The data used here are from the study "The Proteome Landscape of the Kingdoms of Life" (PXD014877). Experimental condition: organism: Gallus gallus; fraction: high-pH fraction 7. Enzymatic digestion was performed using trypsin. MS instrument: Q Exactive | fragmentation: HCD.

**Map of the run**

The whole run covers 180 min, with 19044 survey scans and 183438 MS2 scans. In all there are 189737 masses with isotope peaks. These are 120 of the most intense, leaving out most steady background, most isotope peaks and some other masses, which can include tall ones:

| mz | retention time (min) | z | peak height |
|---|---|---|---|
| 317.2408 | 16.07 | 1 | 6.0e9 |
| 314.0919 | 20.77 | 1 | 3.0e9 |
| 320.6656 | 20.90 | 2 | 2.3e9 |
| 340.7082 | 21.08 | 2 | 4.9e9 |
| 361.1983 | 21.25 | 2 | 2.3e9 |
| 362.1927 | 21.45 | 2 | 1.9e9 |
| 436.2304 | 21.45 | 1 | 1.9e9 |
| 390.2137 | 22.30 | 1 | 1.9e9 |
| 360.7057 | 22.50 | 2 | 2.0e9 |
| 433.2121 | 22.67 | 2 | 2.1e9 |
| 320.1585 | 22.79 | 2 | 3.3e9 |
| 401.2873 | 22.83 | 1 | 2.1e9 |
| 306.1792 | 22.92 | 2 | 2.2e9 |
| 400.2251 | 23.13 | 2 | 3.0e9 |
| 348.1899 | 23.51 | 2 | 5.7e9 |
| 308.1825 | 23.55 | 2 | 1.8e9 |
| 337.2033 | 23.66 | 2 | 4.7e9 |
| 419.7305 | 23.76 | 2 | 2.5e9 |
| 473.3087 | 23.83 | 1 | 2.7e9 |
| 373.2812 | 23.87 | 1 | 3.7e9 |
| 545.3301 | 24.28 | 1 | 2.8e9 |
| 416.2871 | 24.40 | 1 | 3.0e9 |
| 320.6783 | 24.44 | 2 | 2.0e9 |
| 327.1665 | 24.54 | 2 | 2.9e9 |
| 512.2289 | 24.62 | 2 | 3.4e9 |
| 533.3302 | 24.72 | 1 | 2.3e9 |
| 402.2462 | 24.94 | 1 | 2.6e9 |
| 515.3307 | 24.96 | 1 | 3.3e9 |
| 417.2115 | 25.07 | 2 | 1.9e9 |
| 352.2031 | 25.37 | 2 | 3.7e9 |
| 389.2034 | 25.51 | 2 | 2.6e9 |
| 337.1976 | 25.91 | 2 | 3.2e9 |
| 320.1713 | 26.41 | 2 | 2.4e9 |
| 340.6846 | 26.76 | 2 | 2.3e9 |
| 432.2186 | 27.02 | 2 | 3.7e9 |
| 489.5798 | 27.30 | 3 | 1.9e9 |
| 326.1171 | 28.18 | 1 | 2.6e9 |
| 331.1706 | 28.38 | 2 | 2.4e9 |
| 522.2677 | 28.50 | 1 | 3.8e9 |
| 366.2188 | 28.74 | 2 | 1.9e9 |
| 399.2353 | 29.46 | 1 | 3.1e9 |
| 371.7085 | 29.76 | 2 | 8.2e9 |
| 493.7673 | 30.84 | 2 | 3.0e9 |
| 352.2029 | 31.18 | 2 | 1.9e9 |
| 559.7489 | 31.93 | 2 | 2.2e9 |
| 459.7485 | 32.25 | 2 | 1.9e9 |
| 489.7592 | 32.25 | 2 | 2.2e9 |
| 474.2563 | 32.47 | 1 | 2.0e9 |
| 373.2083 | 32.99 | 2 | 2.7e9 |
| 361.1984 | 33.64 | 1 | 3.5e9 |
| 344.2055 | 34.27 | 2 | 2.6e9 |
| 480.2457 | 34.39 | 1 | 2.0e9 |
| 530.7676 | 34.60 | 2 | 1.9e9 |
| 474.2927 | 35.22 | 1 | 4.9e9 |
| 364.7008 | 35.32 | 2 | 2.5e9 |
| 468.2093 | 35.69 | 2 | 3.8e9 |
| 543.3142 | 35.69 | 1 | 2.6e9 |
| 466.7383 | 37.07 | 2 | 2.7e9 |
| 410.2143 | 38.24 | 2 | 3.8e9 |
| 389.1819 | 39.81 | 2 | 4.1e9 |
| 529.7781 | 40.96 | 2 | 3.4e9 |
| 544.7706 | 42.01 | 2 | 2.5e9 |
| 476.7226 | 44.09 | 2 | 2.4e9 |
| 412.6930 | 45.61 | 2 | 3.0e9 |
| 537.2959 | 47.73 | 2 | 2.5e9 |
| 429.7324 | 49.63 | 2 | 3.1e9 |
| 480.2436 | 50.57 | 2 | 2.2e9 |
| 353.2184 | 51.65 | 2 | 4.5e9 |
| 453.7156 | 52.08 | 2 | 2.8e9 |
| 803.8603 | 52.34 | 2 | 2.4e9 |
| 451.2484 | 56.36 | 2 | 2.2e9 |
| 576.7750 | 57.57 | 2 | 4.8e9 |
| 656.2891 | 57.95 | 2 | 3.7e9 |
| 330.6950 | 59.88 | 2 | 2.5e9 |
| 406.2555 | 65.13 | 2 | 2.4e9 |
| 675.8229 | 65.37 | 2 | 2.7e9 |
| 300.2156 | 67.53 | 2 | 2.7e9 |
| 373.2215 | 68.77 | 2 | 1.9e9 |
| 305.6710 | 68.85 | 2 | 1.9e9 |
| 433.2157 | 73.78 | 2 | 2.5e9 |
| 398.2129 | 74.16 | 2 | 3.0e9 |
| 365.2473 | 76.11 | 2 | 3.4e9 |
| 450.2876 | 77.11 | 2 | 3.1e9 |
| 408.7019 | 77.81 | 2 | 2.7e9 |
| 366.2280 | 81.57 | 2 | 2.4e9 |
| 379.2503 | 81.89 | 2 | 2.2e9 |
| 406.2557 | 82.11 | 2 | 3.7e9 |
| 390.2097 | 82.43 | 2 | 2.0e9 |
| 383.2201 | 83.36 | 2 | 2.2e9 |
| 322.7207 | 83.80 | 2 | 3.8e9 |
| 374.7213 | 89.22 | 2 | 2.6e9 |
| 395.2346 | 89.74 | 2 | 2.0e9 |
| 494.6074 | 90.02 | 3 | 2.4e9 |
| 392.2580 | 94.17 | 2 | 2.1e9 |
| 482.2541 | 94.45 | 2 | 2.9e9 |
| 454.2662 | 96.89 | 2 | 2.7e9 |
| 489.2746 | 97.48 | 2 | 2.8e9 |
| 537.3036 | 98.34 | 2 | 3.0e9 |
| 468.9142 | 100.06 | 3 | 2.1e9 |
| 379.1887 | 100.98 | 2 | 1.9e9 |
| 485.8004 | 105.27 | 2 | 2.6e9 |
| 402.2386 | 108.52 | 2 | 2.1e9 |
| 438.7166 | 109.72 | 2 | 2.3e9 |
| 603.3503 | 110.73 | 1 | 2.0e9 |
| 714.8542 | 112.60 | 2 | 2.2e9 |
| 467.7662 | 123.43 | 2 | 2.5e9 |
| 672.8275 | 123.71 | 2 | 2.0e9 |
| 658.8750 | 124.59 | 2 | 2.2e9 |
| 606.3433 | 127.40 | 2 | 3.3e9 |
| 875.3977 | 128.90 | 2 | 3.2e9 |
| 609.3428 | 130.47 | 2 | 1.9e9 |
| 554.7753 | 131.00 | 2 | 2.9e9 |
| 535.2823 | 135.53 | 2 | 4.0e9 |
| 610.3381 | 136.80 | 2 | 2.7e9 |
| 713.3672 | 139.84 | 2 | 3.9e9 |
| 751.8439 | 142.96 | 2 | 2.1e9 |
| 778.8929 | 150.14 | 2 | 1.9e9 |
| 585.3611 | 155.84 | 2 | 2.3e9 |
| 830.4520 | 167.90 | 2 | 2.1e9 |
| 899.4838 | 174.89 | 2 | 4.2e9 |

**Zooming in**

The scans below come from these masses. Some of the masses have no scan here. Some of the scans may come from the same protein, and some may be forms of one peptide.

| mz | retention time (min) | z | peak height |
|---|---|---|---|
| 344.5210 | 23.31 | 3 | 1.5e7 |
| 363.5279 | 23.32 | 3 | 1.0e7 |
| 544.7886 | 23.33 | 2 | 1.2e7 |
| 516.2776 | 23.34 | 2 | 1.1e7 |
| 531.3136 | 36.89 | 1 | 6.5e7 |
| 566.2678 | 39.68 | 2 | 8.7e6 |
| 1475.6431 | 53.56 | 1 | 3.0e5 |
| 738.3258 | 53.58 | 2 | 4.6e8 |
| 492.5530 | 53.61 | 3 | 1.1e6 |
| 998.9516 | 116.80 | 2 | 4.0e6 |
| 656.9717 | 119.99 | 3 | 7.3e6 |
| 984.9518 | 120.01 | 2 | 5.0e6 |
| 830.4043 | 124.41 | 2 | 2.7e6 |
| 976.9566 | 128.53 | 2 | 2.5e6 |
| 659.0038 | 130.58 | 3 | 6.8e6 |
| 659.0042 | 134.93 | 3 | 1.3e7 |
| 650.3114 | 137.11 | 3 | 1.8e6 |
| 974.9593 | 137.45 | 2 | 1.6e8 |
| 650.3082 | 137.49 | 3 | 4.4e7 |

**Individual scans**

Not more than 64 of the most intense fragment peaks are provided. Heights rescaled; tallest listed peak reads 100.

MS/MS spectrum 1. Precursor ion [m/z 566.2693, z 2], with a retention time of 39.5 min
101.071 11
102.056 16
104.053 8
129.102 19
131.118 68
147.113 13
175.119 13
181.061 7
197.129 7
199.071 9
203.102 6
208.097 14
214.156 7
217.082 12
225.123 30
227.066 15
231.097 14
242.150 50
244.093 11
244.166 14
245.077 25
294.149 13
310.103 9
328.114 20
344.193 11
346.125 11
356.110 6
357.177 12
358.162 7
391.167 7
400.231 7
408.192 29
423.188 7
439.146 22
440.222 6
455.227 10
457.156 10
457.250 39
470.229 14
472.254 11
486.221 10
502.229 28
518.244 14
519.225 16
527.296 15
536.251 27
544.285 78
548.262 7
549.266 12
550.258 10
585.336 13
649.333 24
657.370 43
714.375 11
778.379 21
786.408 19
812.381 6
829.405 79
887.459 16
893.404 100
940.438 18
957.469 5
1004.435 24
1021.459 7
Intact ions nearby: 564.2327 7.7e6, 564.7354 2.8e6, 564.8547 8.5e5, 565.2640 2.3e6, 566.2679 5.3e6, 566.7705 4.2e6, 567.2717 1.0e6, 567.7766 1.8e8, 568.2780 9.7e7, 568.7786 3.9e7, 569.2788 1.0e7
Peak identities:
- 101.071: immonium Q
- 102.056: a1
- 175.119: y1
- 217.082: a2
- 227.066: b2-18
- 245.077: b2
- 328.114: b3-18
- 346.125: b3
- 400.231: y3
- 440.222: y4-17
- 457.156: b4-18
- 457.250: y4
- 544.285: y5
- 657.370: y6
- 786.408: y7
- 887.459: y8
Match: EDTELSGPQR, very high, 99%
Protein: Hematological and neurological expressed 1 (HN1, A0A1L1RUW4)

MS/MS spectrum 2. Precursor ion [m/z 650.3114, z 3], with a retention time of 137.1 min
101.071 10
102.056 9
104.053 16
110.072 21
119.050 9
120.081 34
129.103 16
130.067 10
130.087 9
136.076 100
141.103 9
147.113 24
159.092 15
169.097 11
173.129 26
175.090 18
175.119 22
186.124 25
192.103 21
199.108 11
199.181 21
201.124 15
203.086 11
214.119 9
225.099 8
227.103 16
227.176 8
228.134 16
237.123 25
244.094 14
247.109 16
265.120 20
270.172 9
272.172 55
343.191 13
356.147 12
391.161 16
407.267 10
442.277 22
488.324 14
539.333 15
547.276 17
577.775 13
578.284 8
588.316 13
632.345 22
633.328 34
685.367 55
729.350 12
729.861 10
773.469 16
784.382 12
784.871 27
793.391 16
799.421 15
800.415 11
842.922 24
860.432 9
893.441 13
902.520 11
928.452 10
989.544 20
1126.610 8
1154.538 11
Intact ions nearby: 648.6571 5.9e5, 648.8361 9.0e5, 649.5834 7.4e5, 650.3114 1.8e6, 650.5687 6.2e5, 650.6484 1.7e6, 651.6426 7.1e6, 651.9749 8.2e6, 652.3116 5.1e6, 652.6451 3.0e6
Peak identities:
- 102.056: immonium E
- 104.053: immonium M
- 120.081: immonium F
- 129.103: y1-18
- 130.087: y1-17
- 147.113: y1
- 159.092: immonium W
- 175.090: a2
- 201.124: y2-17
- 203.086: b2
- 343.191: y6^2
- 356.147: int PEE
- 577.775: y10^2
- 588.316: y5
- 685.367: y6
- 799.421: y7
- 928.452: y8
- 1154.538: y10
Match: MASSIFGTPEENPPSWAK, high, 90%
Protein: Hematological and neurological expressed 1 (HN1, A0A1L1RUW4)

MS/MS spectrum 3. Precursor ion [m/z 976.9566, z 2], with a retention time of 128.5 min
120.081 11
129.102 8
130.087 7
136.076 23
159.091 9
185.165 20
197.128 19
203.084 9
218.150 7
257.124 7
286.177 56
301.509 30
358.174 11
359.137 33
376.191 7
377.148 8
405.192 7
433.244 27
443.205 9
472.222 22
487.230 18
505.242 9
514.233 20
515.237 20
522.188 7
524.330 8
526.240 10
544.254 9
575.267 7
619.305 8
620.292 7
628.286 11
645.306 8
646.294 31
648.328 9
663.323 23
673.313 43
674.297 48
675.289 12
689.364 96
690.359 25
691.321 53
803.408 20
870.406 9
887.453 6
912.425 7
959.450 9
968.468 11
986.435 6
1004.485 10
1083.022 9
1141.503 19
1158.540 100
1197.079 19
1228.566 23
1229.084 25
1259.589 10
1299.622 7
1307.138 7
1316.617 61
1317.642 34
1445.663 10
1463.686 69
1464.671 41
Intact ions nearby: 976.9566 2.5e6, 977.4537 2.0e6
Compared with scan 2, the neutral mass is about 3.99 Da heavier. Shared peaks include that scan's b2. Shifted by that mass: scan 2's y6 to 689.364, y7 to 803.408, y10 to 1158.540.
Peak identities:
- 120.081: immonium F
- 129.102: y1-18
- 130.087: y1-17
- 159.091: immonium W
- 203.084: b2
- 218.150: y2
- 359.137: b4-18
- 377.148: b4
- 472.222: b5-18
- 689.364: y6
- 803.408: y7
- 1141.503: y10-17
- 1158.540: y10
- 1259.589: y11
- 1316.617: y12
- 1445.663: y13-18
- 1463.686: y13
Match: MASSIFGTPEENPPSW(kyn)AK, high, 85%
Protein: Hematological and neurological expressed 1 (HN1, A0A1L1RUW4)

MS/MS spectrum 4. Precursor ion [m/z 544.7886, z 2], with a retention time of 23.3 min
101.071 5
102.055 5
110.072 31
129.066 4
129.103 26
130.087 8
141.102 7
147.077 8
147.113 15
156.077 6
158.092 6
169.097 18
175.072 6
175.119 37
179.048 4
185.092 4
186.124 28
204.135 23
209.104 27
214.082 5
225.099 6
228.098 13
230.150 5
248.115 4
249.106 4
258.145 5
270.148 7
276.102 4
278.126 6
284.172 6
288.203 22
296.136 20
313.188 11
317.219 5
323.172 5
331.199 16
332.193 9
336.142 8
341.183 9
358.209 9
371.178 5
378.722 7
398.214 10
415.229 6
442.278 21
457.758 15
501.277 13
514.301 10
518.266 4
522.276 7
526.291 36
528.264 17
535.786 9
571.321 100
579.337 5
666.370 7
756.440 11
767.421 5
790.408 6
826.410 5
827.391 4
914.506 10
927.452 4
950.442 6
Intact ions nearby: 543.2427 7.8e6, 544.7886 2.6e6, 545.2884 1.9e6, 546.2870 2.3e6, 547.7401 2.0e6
Peak identities:
- 102.055: immonium E
- 147.077: a2
- 158.092: y1-17
- 175.072: b2
- 175.119: y1
- 214.082: b3-18
- 288.203: y2
- 378.722: y6^2
- 457.758: y8^2
- 501.277: y9^2
- 535.786: prec-18^2
- 571.321: y5
- 756.440: y6
- 914.506: y8
Match: SSGTK(cam)PGEIR, high, 90%
Protein: Hematological and neurological expressed 1 (HN1, A0A1L1RUW4)

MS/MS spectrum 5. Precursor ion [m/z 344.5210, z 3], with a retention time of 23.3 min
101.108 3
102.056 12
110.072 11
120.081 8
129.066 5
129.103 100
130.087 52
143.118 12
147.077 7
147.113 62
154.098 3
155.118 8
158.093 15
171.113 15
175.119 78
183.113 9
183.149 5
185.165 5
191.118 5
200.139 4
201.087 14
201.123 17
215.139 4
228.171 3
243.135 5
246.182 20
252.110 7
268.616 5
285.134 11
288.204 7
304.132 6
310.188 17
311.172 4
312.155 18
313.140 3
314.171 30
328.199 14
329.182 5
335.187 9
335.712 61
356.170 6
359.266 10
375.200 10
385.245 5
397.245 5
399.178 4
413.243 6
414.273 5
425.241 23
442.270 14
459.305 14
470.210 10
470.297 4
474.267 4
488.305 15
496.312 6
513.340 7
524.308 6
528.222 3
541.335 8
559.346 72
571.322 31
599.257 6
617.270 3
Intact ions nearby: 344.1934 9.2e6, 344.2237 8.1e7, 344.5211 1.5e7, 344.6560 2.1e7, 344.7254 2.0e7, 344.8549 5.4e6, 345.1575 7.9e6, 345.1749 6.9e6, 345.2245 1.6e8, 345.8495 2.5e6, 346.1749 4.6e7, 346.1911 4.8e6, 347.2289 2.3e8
Compared with scan 4, the neutral mass is about 57.02 Da lighter. Shared peaks include scan 4's y1, y2 and y5.
Peak identities:
- 101.108: immonium K
- 102.056: immonium E
- 147.077: a2
- 158.093: y1-17
- 175.119: y1
- 288.204: y2
- 474.267: y4
- 571.322: y5
Match: SSGTKPGEIR, high, 90%
Protein: Hematological and neurological expressed 1 (HN1, A0A1L1RUW4)

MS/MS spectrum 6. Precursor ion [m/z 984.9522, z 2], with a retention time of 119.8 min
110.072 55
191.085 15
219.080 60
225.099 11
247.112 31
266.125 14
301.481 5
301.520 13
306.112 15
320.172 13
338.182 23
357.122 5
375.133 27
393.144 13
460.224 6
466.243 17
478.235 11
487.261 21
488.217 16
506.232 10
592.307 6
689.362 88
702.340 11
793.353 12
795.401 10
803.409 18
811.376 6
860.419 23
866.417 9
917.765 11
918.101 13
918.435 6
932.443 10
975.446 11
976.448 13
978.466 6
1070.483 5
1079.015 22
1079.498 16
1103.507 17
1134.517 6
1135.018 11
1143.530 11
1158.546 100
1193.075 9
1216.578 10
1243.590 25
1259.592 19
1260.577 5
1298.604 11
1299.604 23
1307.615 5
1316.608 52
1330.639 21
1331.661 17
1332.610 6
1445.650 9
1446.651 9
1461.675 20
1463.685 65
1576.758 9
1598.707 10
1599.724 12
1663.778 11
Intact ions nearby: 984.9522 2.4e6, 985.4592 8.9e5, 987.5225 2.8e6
Relative to scan 3, this peptide measures about 15.99 Da heavier. Recurring here: scan 3's y6, y7, y10, y11, y12 and y13. Moved by the same mass: that scan's b2 to 219.080, b4 to 393.144.
Peak identities:
- 191.085: a2
- 219.080: b2
- 306.112: b3
- 375.133: b4-18
- 393.144: b4
- 478.235: y4-17
- 488.217: b5-18
- 506.232: b5
- 592.307: y5
- 689.362: y6
- 793.353: b8-18
- 803.409: y7
- 811.376: b8
- 932.443: y8
- 976.448: prec-17^2
- 1158.546: y10
- 1259.592: y11
- 1298.604: y12-18
- 1299.604: y12-17
- 1316.608: y12
- 1445.650: y13-18
- 1446.651: y13-17
- 1463.685: y13
- 1576.758: y14
- 1663.778: y15
Match: M(ox)ASSIFGTPEENPPSW(kyn)AK, high, 85%
Protein: Hematological and neurological expressed 1 (HN1, A0A1L1RUW4)

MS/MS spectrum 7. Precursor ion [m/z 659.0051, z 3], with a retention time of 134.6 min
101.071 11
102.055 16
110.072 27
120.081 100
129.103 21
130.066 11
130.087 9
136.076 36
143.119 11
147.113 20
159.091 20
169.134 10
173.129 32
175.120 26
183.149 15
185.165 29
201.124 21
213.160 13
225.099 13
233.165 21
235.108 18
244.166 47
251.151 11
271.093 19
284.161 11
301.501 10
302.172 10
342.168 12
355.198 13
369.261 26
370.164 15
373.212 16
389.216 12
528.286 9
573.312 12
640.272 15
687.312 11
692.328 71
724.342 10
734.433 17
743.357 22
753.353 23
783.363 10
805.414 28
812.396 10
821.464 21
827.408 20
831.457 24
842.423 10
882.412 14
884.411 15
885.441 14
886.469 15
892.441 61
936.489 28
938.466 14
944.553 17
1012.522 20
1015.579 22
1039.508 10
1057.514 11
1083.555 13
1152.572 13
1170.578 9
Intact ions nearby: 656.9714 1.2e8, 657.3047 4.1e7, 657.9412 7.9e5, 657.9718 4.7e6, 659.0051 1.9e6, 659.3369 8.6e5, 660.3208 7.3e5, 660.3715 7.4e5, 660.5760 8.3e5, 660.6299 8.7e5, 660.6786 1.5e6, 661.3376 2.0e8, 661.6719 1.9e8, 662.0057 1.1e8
Peak identities:
- 102.055: immonium E
- 120.081: immonium F
- 129.103: y1-18
- 130.087: y1-17
- 147.113: y1
- 173.129: int SL-28
- 185.165: a2
- 201.124: int SL
- 213.160: b2
- 235.108: int FS
- 244.166: y2
- 355.198: y3-18
- 369.261: b3
- 373.212: y3
- 692.328: y6
- 734.433: b8
- 805.414: y7
- 821.464: b9
- 892.441: y8
- 936.489: b10
- 938.466: y18^2
- 1039.508: y9
- 1083.555: b11
- 1152.572: b12-18
- 1170.578: b12
Match: VLRPPGGGSN(deam)FSLGFDEPK, very high, 99%
Protein: Hematological and neurological expressed 1 (HN1, A0A1L1RUW4)

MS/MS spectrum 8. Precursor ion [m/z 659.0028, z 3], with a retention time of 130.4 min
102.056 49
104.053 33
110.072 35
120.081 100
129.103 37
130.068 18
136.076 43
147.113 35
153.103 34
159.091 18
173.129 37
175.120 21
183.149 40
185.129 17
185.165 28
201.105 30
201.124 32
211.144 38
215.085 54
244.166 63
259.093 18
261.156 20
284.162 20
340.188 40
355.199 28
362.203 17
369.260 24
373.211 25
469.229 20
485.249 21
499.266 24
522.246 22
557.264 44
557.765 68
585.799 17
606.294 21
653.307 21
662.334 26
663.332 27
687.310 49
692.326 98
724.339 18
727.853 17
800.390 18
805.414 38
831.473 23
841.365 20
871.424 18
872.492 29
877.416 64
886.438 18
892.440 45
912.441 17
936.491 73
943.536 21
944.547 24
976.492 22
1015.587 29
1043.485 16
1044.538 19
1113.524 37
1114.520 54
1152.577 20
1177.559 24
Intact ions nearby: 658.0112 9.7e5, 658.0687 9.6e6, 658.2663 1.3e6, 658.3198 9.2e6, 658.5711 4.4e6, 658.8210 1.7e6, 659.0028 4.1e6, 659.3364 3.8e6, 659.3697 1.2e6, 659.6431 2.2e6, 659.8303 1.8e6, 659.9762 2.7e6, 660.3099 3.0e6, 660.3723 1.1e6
Same precursor as scan 7, but 4 min earlier. The peaks in common include that scan's b3, b10, y1, y2, y3, y6, y7 and y8.
Peak identities:
- 102.056: immonium E
- 120.081: immonium F
- 129.103: y1-18
- 147.113: y1
- 185.165: a2
- 244.166: y2
- 355.199: y3-18
- 369.260: b3
- 373.211: y3
- 585.799: b12^2
- 662.334: b14-17^2
- 692.326: y6
- 805.414: y7
- 892.440: y8
- 936.491: b10
- 1152.577: b12-18
Match: VLRPPGGGSN(deam)FSLGFDEPK, high, 85%
Protein: Hematological and neurological expressed 1 (HN1, A0A1L1RUW4)

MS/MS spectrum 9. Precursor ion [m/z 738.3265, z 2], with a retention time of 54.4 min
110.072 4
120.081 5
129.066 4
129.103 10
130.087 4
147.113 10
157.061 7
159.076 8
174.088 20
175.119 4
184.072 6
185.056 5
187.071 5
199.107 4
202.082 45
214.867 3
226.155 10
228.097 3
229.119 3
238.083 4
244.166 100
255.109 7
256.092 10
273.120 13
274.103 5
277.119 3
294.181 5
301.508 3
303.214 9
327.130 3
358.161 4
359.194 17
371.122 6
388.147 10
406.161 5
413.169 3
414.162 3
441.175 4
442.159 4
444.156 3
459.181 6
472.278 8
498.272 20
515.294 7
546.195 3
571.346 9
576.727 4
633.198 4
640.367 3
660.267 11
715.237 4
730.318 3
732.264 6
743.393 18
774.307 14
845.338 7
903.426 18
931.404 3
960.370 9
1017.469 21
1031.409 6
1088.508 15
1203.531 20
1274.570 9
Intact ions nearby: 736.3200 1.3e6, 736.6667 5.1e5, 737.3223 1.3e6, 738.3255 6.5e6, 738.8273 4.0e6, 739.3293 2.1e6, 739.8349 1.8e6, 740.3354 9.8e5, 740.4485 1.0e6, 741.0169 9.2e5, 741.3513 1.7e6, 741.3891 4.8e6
Peak identities:
- 129.103: y1-18
- 130.087: y1-17
- 147.113: y1
- 159.076: int SA
- 174.088: a2
- 184.072: b2-18
- 185.056: b2-17
- 187.071: int AD
- 202.082: b2
- 226.155: y2-18
- 229.119: int ID
- 244.166: y2
- 255.109: b3-18
- 256.092: b3-17
- 273.120: b3
- 274.103: int SAD
- 359.194: y3
- 371.122: b4-17
- 388.147: b4
- 441.175: b5-18
- 442.159: b5-17
- 459.181: b5
- 472.278: y4
- 571.346: y5
- 743.393: y7
- 903.426: y8
- 1017.469: y9
- 1088.508: y10
- 1203.531: y11
- 1274.570: y12
Match: NSADANC(cam)GDVIDPK, very high, 99%
Protein: Hematological and neurological expressed 1 (HN1, A0A1L1RUW4)

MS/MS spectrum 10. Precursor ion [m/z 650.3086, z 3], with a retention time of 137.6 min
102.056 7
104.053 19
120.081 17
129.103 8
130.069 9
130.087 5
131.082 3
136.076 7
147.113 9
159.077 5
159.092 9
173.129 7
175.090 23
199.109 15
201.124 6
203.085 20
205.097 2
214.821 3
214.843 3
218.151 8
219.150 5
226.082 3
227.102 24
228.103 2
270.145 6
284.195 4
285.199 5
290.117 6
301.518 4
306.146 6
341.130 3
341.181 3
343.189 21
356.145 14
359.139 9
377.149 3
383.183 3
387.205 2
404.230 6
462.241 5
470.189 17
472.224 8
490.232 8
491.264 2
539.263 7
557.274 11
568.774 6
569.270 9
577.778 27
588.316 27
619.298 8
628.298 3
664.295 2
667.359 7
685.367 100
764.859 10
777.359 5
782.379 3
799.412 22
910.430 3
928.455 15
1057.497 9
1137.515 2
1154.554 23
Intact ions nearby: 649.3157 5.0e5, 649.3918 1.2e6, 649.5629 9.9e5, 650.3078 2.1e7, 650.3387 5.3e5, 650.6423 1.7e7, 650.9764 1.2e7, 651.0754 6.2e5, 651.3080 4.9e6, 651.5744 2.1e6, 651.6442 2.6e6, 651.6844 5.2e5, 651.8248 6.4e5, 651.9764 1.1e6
The same precursor as scan 2. The peaks in common include that scan's y1, y5, y6, y6^2, y7, y8, y10 and y10^2.
Peak identities:
- 102.056: immonium E
- 104.053: immonium M
- 120.081: immonium F
- 129.103: y1-18
- 130.087: y1-17
- 131.082: int AS-28
- 147.113: y1
- 159.077: int AS
- 159.092: immonium W
- 175.090: a2
- 199.109: int TP
- 201.124: y2-17
- 203.085: b2
- 205.097: int FG
- 218.151: y2
- 227.102: int PE
- 290.117: b3
- 306.146: int FGT
- 343.189: y6^2
- 356.145: int PEE
- 359.139: b4-18
- 377.149: b4
- 387.205: y3-17
- 404.230: y3
- 462.241: a5
- 470.189: int PEEN
- 472.224: b5-18
- 490.232: b5
- 491.264: y4
- 539.263: int PPSWA
- 568.774: y10-18^2
- 569.270: y10-17^2
- 577.778: y10^2
- 588.316: y5
- 619.298: b6-18
- 628.298: y11^2
- 664.295: int PEENPP
- 667.359: y6-18
- 685.367: y6
- 777.359: b8-18
- 782.379: y7-17
- 799.412: y7
- 928.455: y8
- 1057.497: y9
- 1137.515: y10-17
- 1154.554: y10
Match: MASSIFGTPEENPPSWAK, very high, 99%
Protein: Hematological and neurological expressed 1 (HN1, A0A1L1RUW4)

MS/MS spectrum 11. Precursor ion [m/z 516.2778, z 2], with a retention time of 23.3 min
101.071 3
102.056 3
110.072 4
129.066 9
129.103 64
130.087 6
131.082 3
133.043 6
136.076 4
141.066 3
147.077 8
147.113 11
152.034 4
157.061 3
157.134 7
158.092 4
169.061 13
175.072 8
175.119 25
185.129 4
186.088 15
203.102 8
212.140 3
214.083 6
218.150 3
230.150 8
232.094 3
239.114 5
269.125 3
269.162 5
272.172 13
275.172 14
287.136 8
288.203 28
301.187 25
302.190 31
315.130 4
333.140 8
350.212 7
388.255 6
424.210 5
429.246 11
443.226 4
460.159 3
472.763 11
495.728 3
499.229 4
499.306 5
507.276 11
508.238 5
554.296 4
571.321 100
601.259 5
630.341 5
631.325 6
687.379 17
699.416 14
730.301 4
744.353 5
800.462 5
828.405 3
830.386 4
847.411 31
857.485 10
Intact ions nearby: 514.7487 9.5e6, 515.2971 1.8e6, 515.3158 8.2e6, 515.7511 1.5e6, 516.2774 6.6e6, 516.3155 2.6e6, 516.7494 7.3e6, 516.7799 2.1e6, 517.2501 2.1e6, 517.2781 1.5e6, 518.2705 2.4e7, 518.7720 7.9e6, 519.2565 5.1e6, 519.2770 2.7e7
Same neutral mass as scan 5, in a different charge state and at about the same time. Recurring here: that scan's y1, y2 and y5.
Peak identities:
- 102.056: immonium E
- 147.077: a2
- 157.061: b2-18
- 158.092: y1-17
- 175.072: b2
- 175.119: y1
- 212.140: int TK-18
- 214.083: b3-18
- 230.150: int TK
- 232.094: b3
- 288.203: y2
- 315.130: b4-18
- 333.140: b4
- 350.212: y6^2
- 429.246: y8^2
- 443.226: b5-18
- 472.763: y9^2
- 507.276: prec-18^2
- 554.296: y5-17
- 571.321: y5
- 699.416: y6
- 744.353: b8
- 800.462: y7
- 857.485: y8
Match: SSGTKPGEIR, very high, 99%
Protein: Hematological and neurological expressed 1 (HN1, A0A1L1RUW4)

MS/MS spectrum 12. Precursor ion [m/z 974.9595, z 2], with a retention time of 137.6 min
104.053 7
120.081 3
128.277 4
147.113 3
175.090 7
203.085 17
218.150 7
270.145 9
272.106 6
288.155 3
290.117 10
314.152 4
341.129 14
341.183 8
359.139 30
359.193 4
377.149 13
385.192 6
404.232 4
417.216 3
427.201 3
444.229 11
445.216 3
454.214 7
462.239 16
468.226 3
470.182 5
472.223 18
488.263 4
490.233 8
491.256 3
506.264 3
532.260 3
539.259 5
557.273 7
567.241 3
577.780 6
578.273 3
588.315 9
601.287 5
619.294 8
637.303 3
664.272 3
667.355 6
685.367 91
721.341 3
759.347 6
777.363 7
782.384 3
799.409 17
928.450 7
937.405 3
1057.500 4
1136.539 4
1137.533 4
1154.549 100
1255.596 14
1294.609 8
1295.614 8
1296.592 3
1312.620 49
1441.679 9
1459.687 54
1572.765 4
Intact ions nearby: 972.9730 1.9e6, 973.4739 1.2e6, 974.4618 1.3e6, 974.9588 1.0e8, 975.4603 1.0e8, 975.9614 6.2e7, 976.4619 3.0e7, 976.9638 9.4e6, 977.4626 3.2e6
Same neutral mass as scan 10, in a different charge state and at about the same time. Recurring here: that scan's y3, y5, y6, y7, y8, y9, y10 and y10^2.
Peak identities:
- 104.053: immonium M
- 120.081: immonium F
- 147.113: y1
- 175.090: a2
- 203.085: b2
- 218.150: y2
- 270.145: int SSI-18
- 272.106: b3-18
- 288.155: int SSI
- 290.117: b3
- 359.139: b4-18
- 359.193: int ASSI
- 377.149: b4
- 404.232: y3
- 462.239: a5
- 468.226: int PPSW
- 472.223: b5-18
- 490.233: b5
- 539.259: int PPSWA
- 567.241: int PEENP
- 577.780: y10^2
- 588.315: y5
- 619.294: b6-18
- 637.303: b6
- 667.355: y6-18
- 685.367: y6
- 721.341: y13-18^2
- 777.363: b8-18
- 782.384: y7-17
- 799.409: y7
- 928.450: y8
- 1057.500: y9
- 1136.539: y10-18
- 1137.533: y10-17
- 1154.549: y10
- 1255.596: y11
- 1294.609: y12-18
- 1295.614: y12-18+i
- 1312.620: y12
- 1441.679: y13-18
- 1459.687: y13
- 1572.765: y14
Match: MASSIFGTPEENPPSWAK, very high, 99%
Protein: Hematological and neurological expressed 1 (HN1, A0A1L1RUW4)

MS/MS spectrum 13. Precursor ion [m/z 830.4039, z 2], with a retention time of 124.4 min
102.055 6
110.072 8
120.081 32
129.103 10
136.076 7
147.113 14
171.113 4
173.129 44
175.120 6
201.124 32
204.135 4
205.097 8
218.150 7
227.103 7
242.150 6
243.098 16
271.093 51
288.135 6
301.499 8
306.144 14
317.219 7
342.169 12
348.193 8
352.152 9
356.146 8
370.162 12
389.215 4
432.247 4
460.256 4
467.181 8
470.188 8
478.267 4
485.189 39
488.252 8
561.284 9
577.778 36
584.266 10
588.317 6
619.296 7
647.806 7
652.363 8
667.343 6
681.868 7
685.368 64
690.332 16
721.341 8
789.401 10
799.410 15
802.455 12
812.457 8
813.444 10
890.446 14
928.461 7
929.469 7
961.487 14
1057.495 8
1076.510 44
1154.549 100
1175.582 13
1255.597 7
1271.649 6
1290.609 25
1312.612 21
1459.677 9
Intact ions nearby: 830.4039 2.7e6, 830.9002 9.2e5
Against scan 10, this peptide measures about 289.11 Da lighter. Shared peaks include scan 10's y2, y5, y6, y7, y8, y9, y10 and y10^2. Moved by the same mass: scan 10's b5 to 201.124 (b2 here).
Peak identities:
- 102.055: immonium E
- 120.081: immonium F
- 129.103: y1-18
- 147.113: y1
- 173.129: a2
- 201.124: b2
- 205.097: int FG
- 218.150: y2
- 227.103: int PE
- 288.135: int FGT-18
- 306.144: int FGT
- 348.193: b3
- 356.146: int PEE
- 470.188: int PEEN
- 488.252: b5-18
- 577.778: y10^2
- 588.317: y5
- 619.296: y11-18^2
- 647.806: y12-18^2
- 685.368: y6
- 721.341: y13-18^2
- 799.410: y7
- 928.461: y8
- 929.469: y8+i
- 1057.495: y9
- 1154.549: y10
- 1255.597: y11
- 1312.612: y12
- 1459.677: y13
Match: SIFGTPEENPPSWAK, very high, 99%
Protein: Hematological and neurological expressed 1 (HN1, A0A1L1RUW4)

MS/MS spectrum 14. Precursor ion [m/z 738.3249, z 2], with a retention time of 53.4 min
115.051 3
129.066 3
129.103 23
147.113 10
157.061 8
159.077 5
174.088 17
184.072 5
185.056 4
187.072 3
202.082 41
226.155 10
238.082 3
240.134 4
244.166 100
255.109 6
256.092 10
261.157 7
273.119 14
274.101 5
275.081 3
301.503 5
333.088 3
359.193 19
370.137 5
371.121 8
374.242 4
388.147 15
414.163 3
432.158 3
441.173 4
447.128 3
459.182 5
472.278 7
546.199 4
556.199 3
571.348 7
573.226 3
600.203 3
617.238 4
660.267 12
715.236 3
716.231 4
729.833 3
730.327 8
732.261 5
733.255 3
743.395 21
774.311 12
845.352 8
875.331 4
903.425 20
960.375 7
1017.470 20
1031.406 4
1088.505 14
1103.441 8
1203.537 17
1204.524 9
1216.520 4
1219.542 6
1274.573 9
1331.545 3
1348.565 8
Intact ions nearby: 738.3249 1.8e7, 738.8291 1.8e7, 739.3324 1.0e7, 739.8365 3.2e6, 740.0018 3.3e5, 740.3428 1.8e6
The same precursor as scan 9. Shared peaks include that scan's y4, y5, y7, y8, y9, y10, y11 and y12.
Peak identities:
- 129.103: y1-18
- 147.113: y1
- 159.077: int SA
- 174.088: a2
- 184.072: b2-18
- 185.056: b2-17
- 187.072: int AD
- 202.082: b2
- 226.155: y2-18
- 244.166: y2
- 255.109: b3-18
- 256.092: b3-17
- 273.119: b3
- 275.081: int NC(cam)
- 333.088: int C(cam)GD
- 359.193: y3
- 370.137: b4-18
- 371.121: b4-17
- 388.147: b4
- 432.158: int C(cam)GDV
- 441.173: b5-18
- 447.128: int NC(cam)GD
- 459.182: b5
- 472.278: y4
- 556.199: b6-17
- 571.348: y5
- 573.226: b6
- 716.231: b7-17
- 733.255: b7
- 743.395: y7
- 903.425: y8
- 1017.470: y9
- 1088.505: y10
- 1203.537: y11
- 1274.573: y12
Match: NSADANC(cam)GDVIDPK, very high, 99%
Protein: Hematological and neurological expressed 1 (HN1, A0A1L1RUW4)

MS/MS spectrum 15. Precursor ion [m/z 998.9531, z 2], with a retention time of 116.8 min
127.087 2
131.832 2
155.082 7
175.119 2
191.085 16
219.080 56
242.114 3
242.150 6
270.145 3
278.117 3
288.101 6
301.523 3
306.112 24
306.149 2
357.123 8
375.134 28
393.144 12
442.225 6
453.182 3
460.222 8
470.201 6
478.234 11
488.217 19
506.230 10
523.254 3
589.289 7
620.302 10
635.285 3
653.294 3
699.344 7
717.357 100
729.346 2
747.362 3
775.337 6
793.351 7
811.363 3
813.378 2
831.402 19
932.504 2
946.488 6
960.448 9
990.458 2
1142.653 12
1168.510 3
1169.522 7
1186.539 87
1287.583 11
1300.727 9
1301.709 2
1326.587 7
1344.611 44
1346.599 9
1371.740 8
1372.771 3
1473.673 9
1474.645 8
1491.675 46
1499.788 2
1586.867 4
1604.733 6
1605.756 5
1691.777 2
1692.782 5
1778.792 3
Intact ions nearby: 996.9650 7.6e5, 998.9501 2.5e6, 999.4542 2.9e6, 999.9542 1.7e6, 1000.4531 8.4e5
Relative to scan 6, the neutral mass is about 28.00 Da heavier. The peaks in common include that scan's b2, b3, b4, b5 and b8. Moved by the same mass: scan 6's y5 to 620.302, y6 to 717.357, y7 to 831.402, y8 to 960.448, y10 to 1186.539.
Peak identities:
- 155.082: b2-64
- 191.085: a2
- 219.080: b2
- 242.114: b3-64
- 278.117: a3
- 288.101: b3-18
- 306.112: b3
- 375.134: b4-18
- 393.144: b4
- 478.234: a5
- 488.217: b5-18
- 506.230: b5
- 523.254: y4
- 620.302: y5
- 635.285: b6-18
- 653.294: b6
- 699.344: y6-18
- 717.357: y6
- 747.362: b8-64
- 793.351: b8-18
- 811.363: b8
- 813.378: y7-18
- 831.402: y7
- 960.448: y8
- 990.458: prec-17^2
- 1168.510: y10-18
- 1169.522: y10-17
- 1186.539: y10
- 1287.583: y11
- 1326.587: y12-18
- 1344.611: y12
- 1473.673: y13-18
- 1474.645: b14
- 1491.675: y13
- 1604.733: y14
- 1691.777: y15
- 1778.792: y16
Match: M(ox)ASSIFGTPEENPPSW(diox)AK, high, 85%
Protein: Hematological and neurological expressed 1 (HN1, A0A1L1RUW4)

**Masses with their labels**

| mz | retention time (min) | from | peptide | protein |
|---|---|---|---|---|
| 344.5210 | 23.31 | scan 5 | SSGTKPGEIR | HN1 |
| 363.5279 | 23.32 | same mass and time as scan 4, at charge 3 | SSGTK(cam)PGEIR | HN1 |
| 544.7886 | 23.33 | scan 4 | SSGTK(cam)PGEIR | HN1 |
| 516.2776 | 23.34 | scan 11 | SSGTKPGEIR | HN1 |
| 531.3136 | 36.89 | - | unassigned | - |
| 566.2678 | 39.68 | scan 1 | EDTELSGPQR | HN1 |
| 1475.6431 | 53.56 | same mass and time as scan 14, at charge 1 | NSADANC(cam)GDVIDPK | HN1 |
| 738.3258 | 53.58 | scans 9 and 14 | NSADANC(cam)GDVIDPK | HN1 |
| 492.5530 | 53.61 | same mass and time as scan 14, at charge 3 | NSADANC(cam)GDVIDPK | HN1 |
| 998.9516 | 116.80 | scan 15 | M(ox)ASSIFGTPEENPPSW(diox)AK | HN1 |
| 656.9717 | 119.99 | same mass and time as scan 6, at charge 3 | M(ox)ASSIFGTPEENPPSW(kyn)AK | HN1 |
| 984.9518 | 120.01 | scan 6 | M(ox)ASSIFGTPEENPPSW(kyn)AK | HN1 |
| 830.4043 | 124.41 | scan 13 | SIFGTPEENPPSWAK | HN1 |
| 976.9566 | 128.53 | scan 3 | MASSIFGTPEENPPSW(kyn)AK | HN1 |
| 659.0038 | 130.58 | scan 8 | VLRPPGGGSN(deam)FSLGFDEPK | HN1 |
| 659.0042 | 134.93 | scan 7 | VLRPPGGGSN(deam)FSLGFDEPK | HN1 |
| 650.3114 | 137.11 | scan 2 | MASSIFGTPEENPPSWAK | HN1 |
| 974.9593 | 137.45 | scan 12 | MASSIFGTPEENPPSWAK | HN1 |
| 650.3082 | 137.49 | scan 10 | MASSIFGTPEENPPSWAK | HN1 |

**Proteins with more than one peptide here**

- Scans 1, 2, 3, 4, 5, 6, 7, 8, 9, 10, 11, 12, 13, 14 and 15: 6 peptides of Hematological and neurological expressed 1 (HN1, A0A1L1RUW4). These scans cover residues 25-43 and 52-103 of its 161 residues.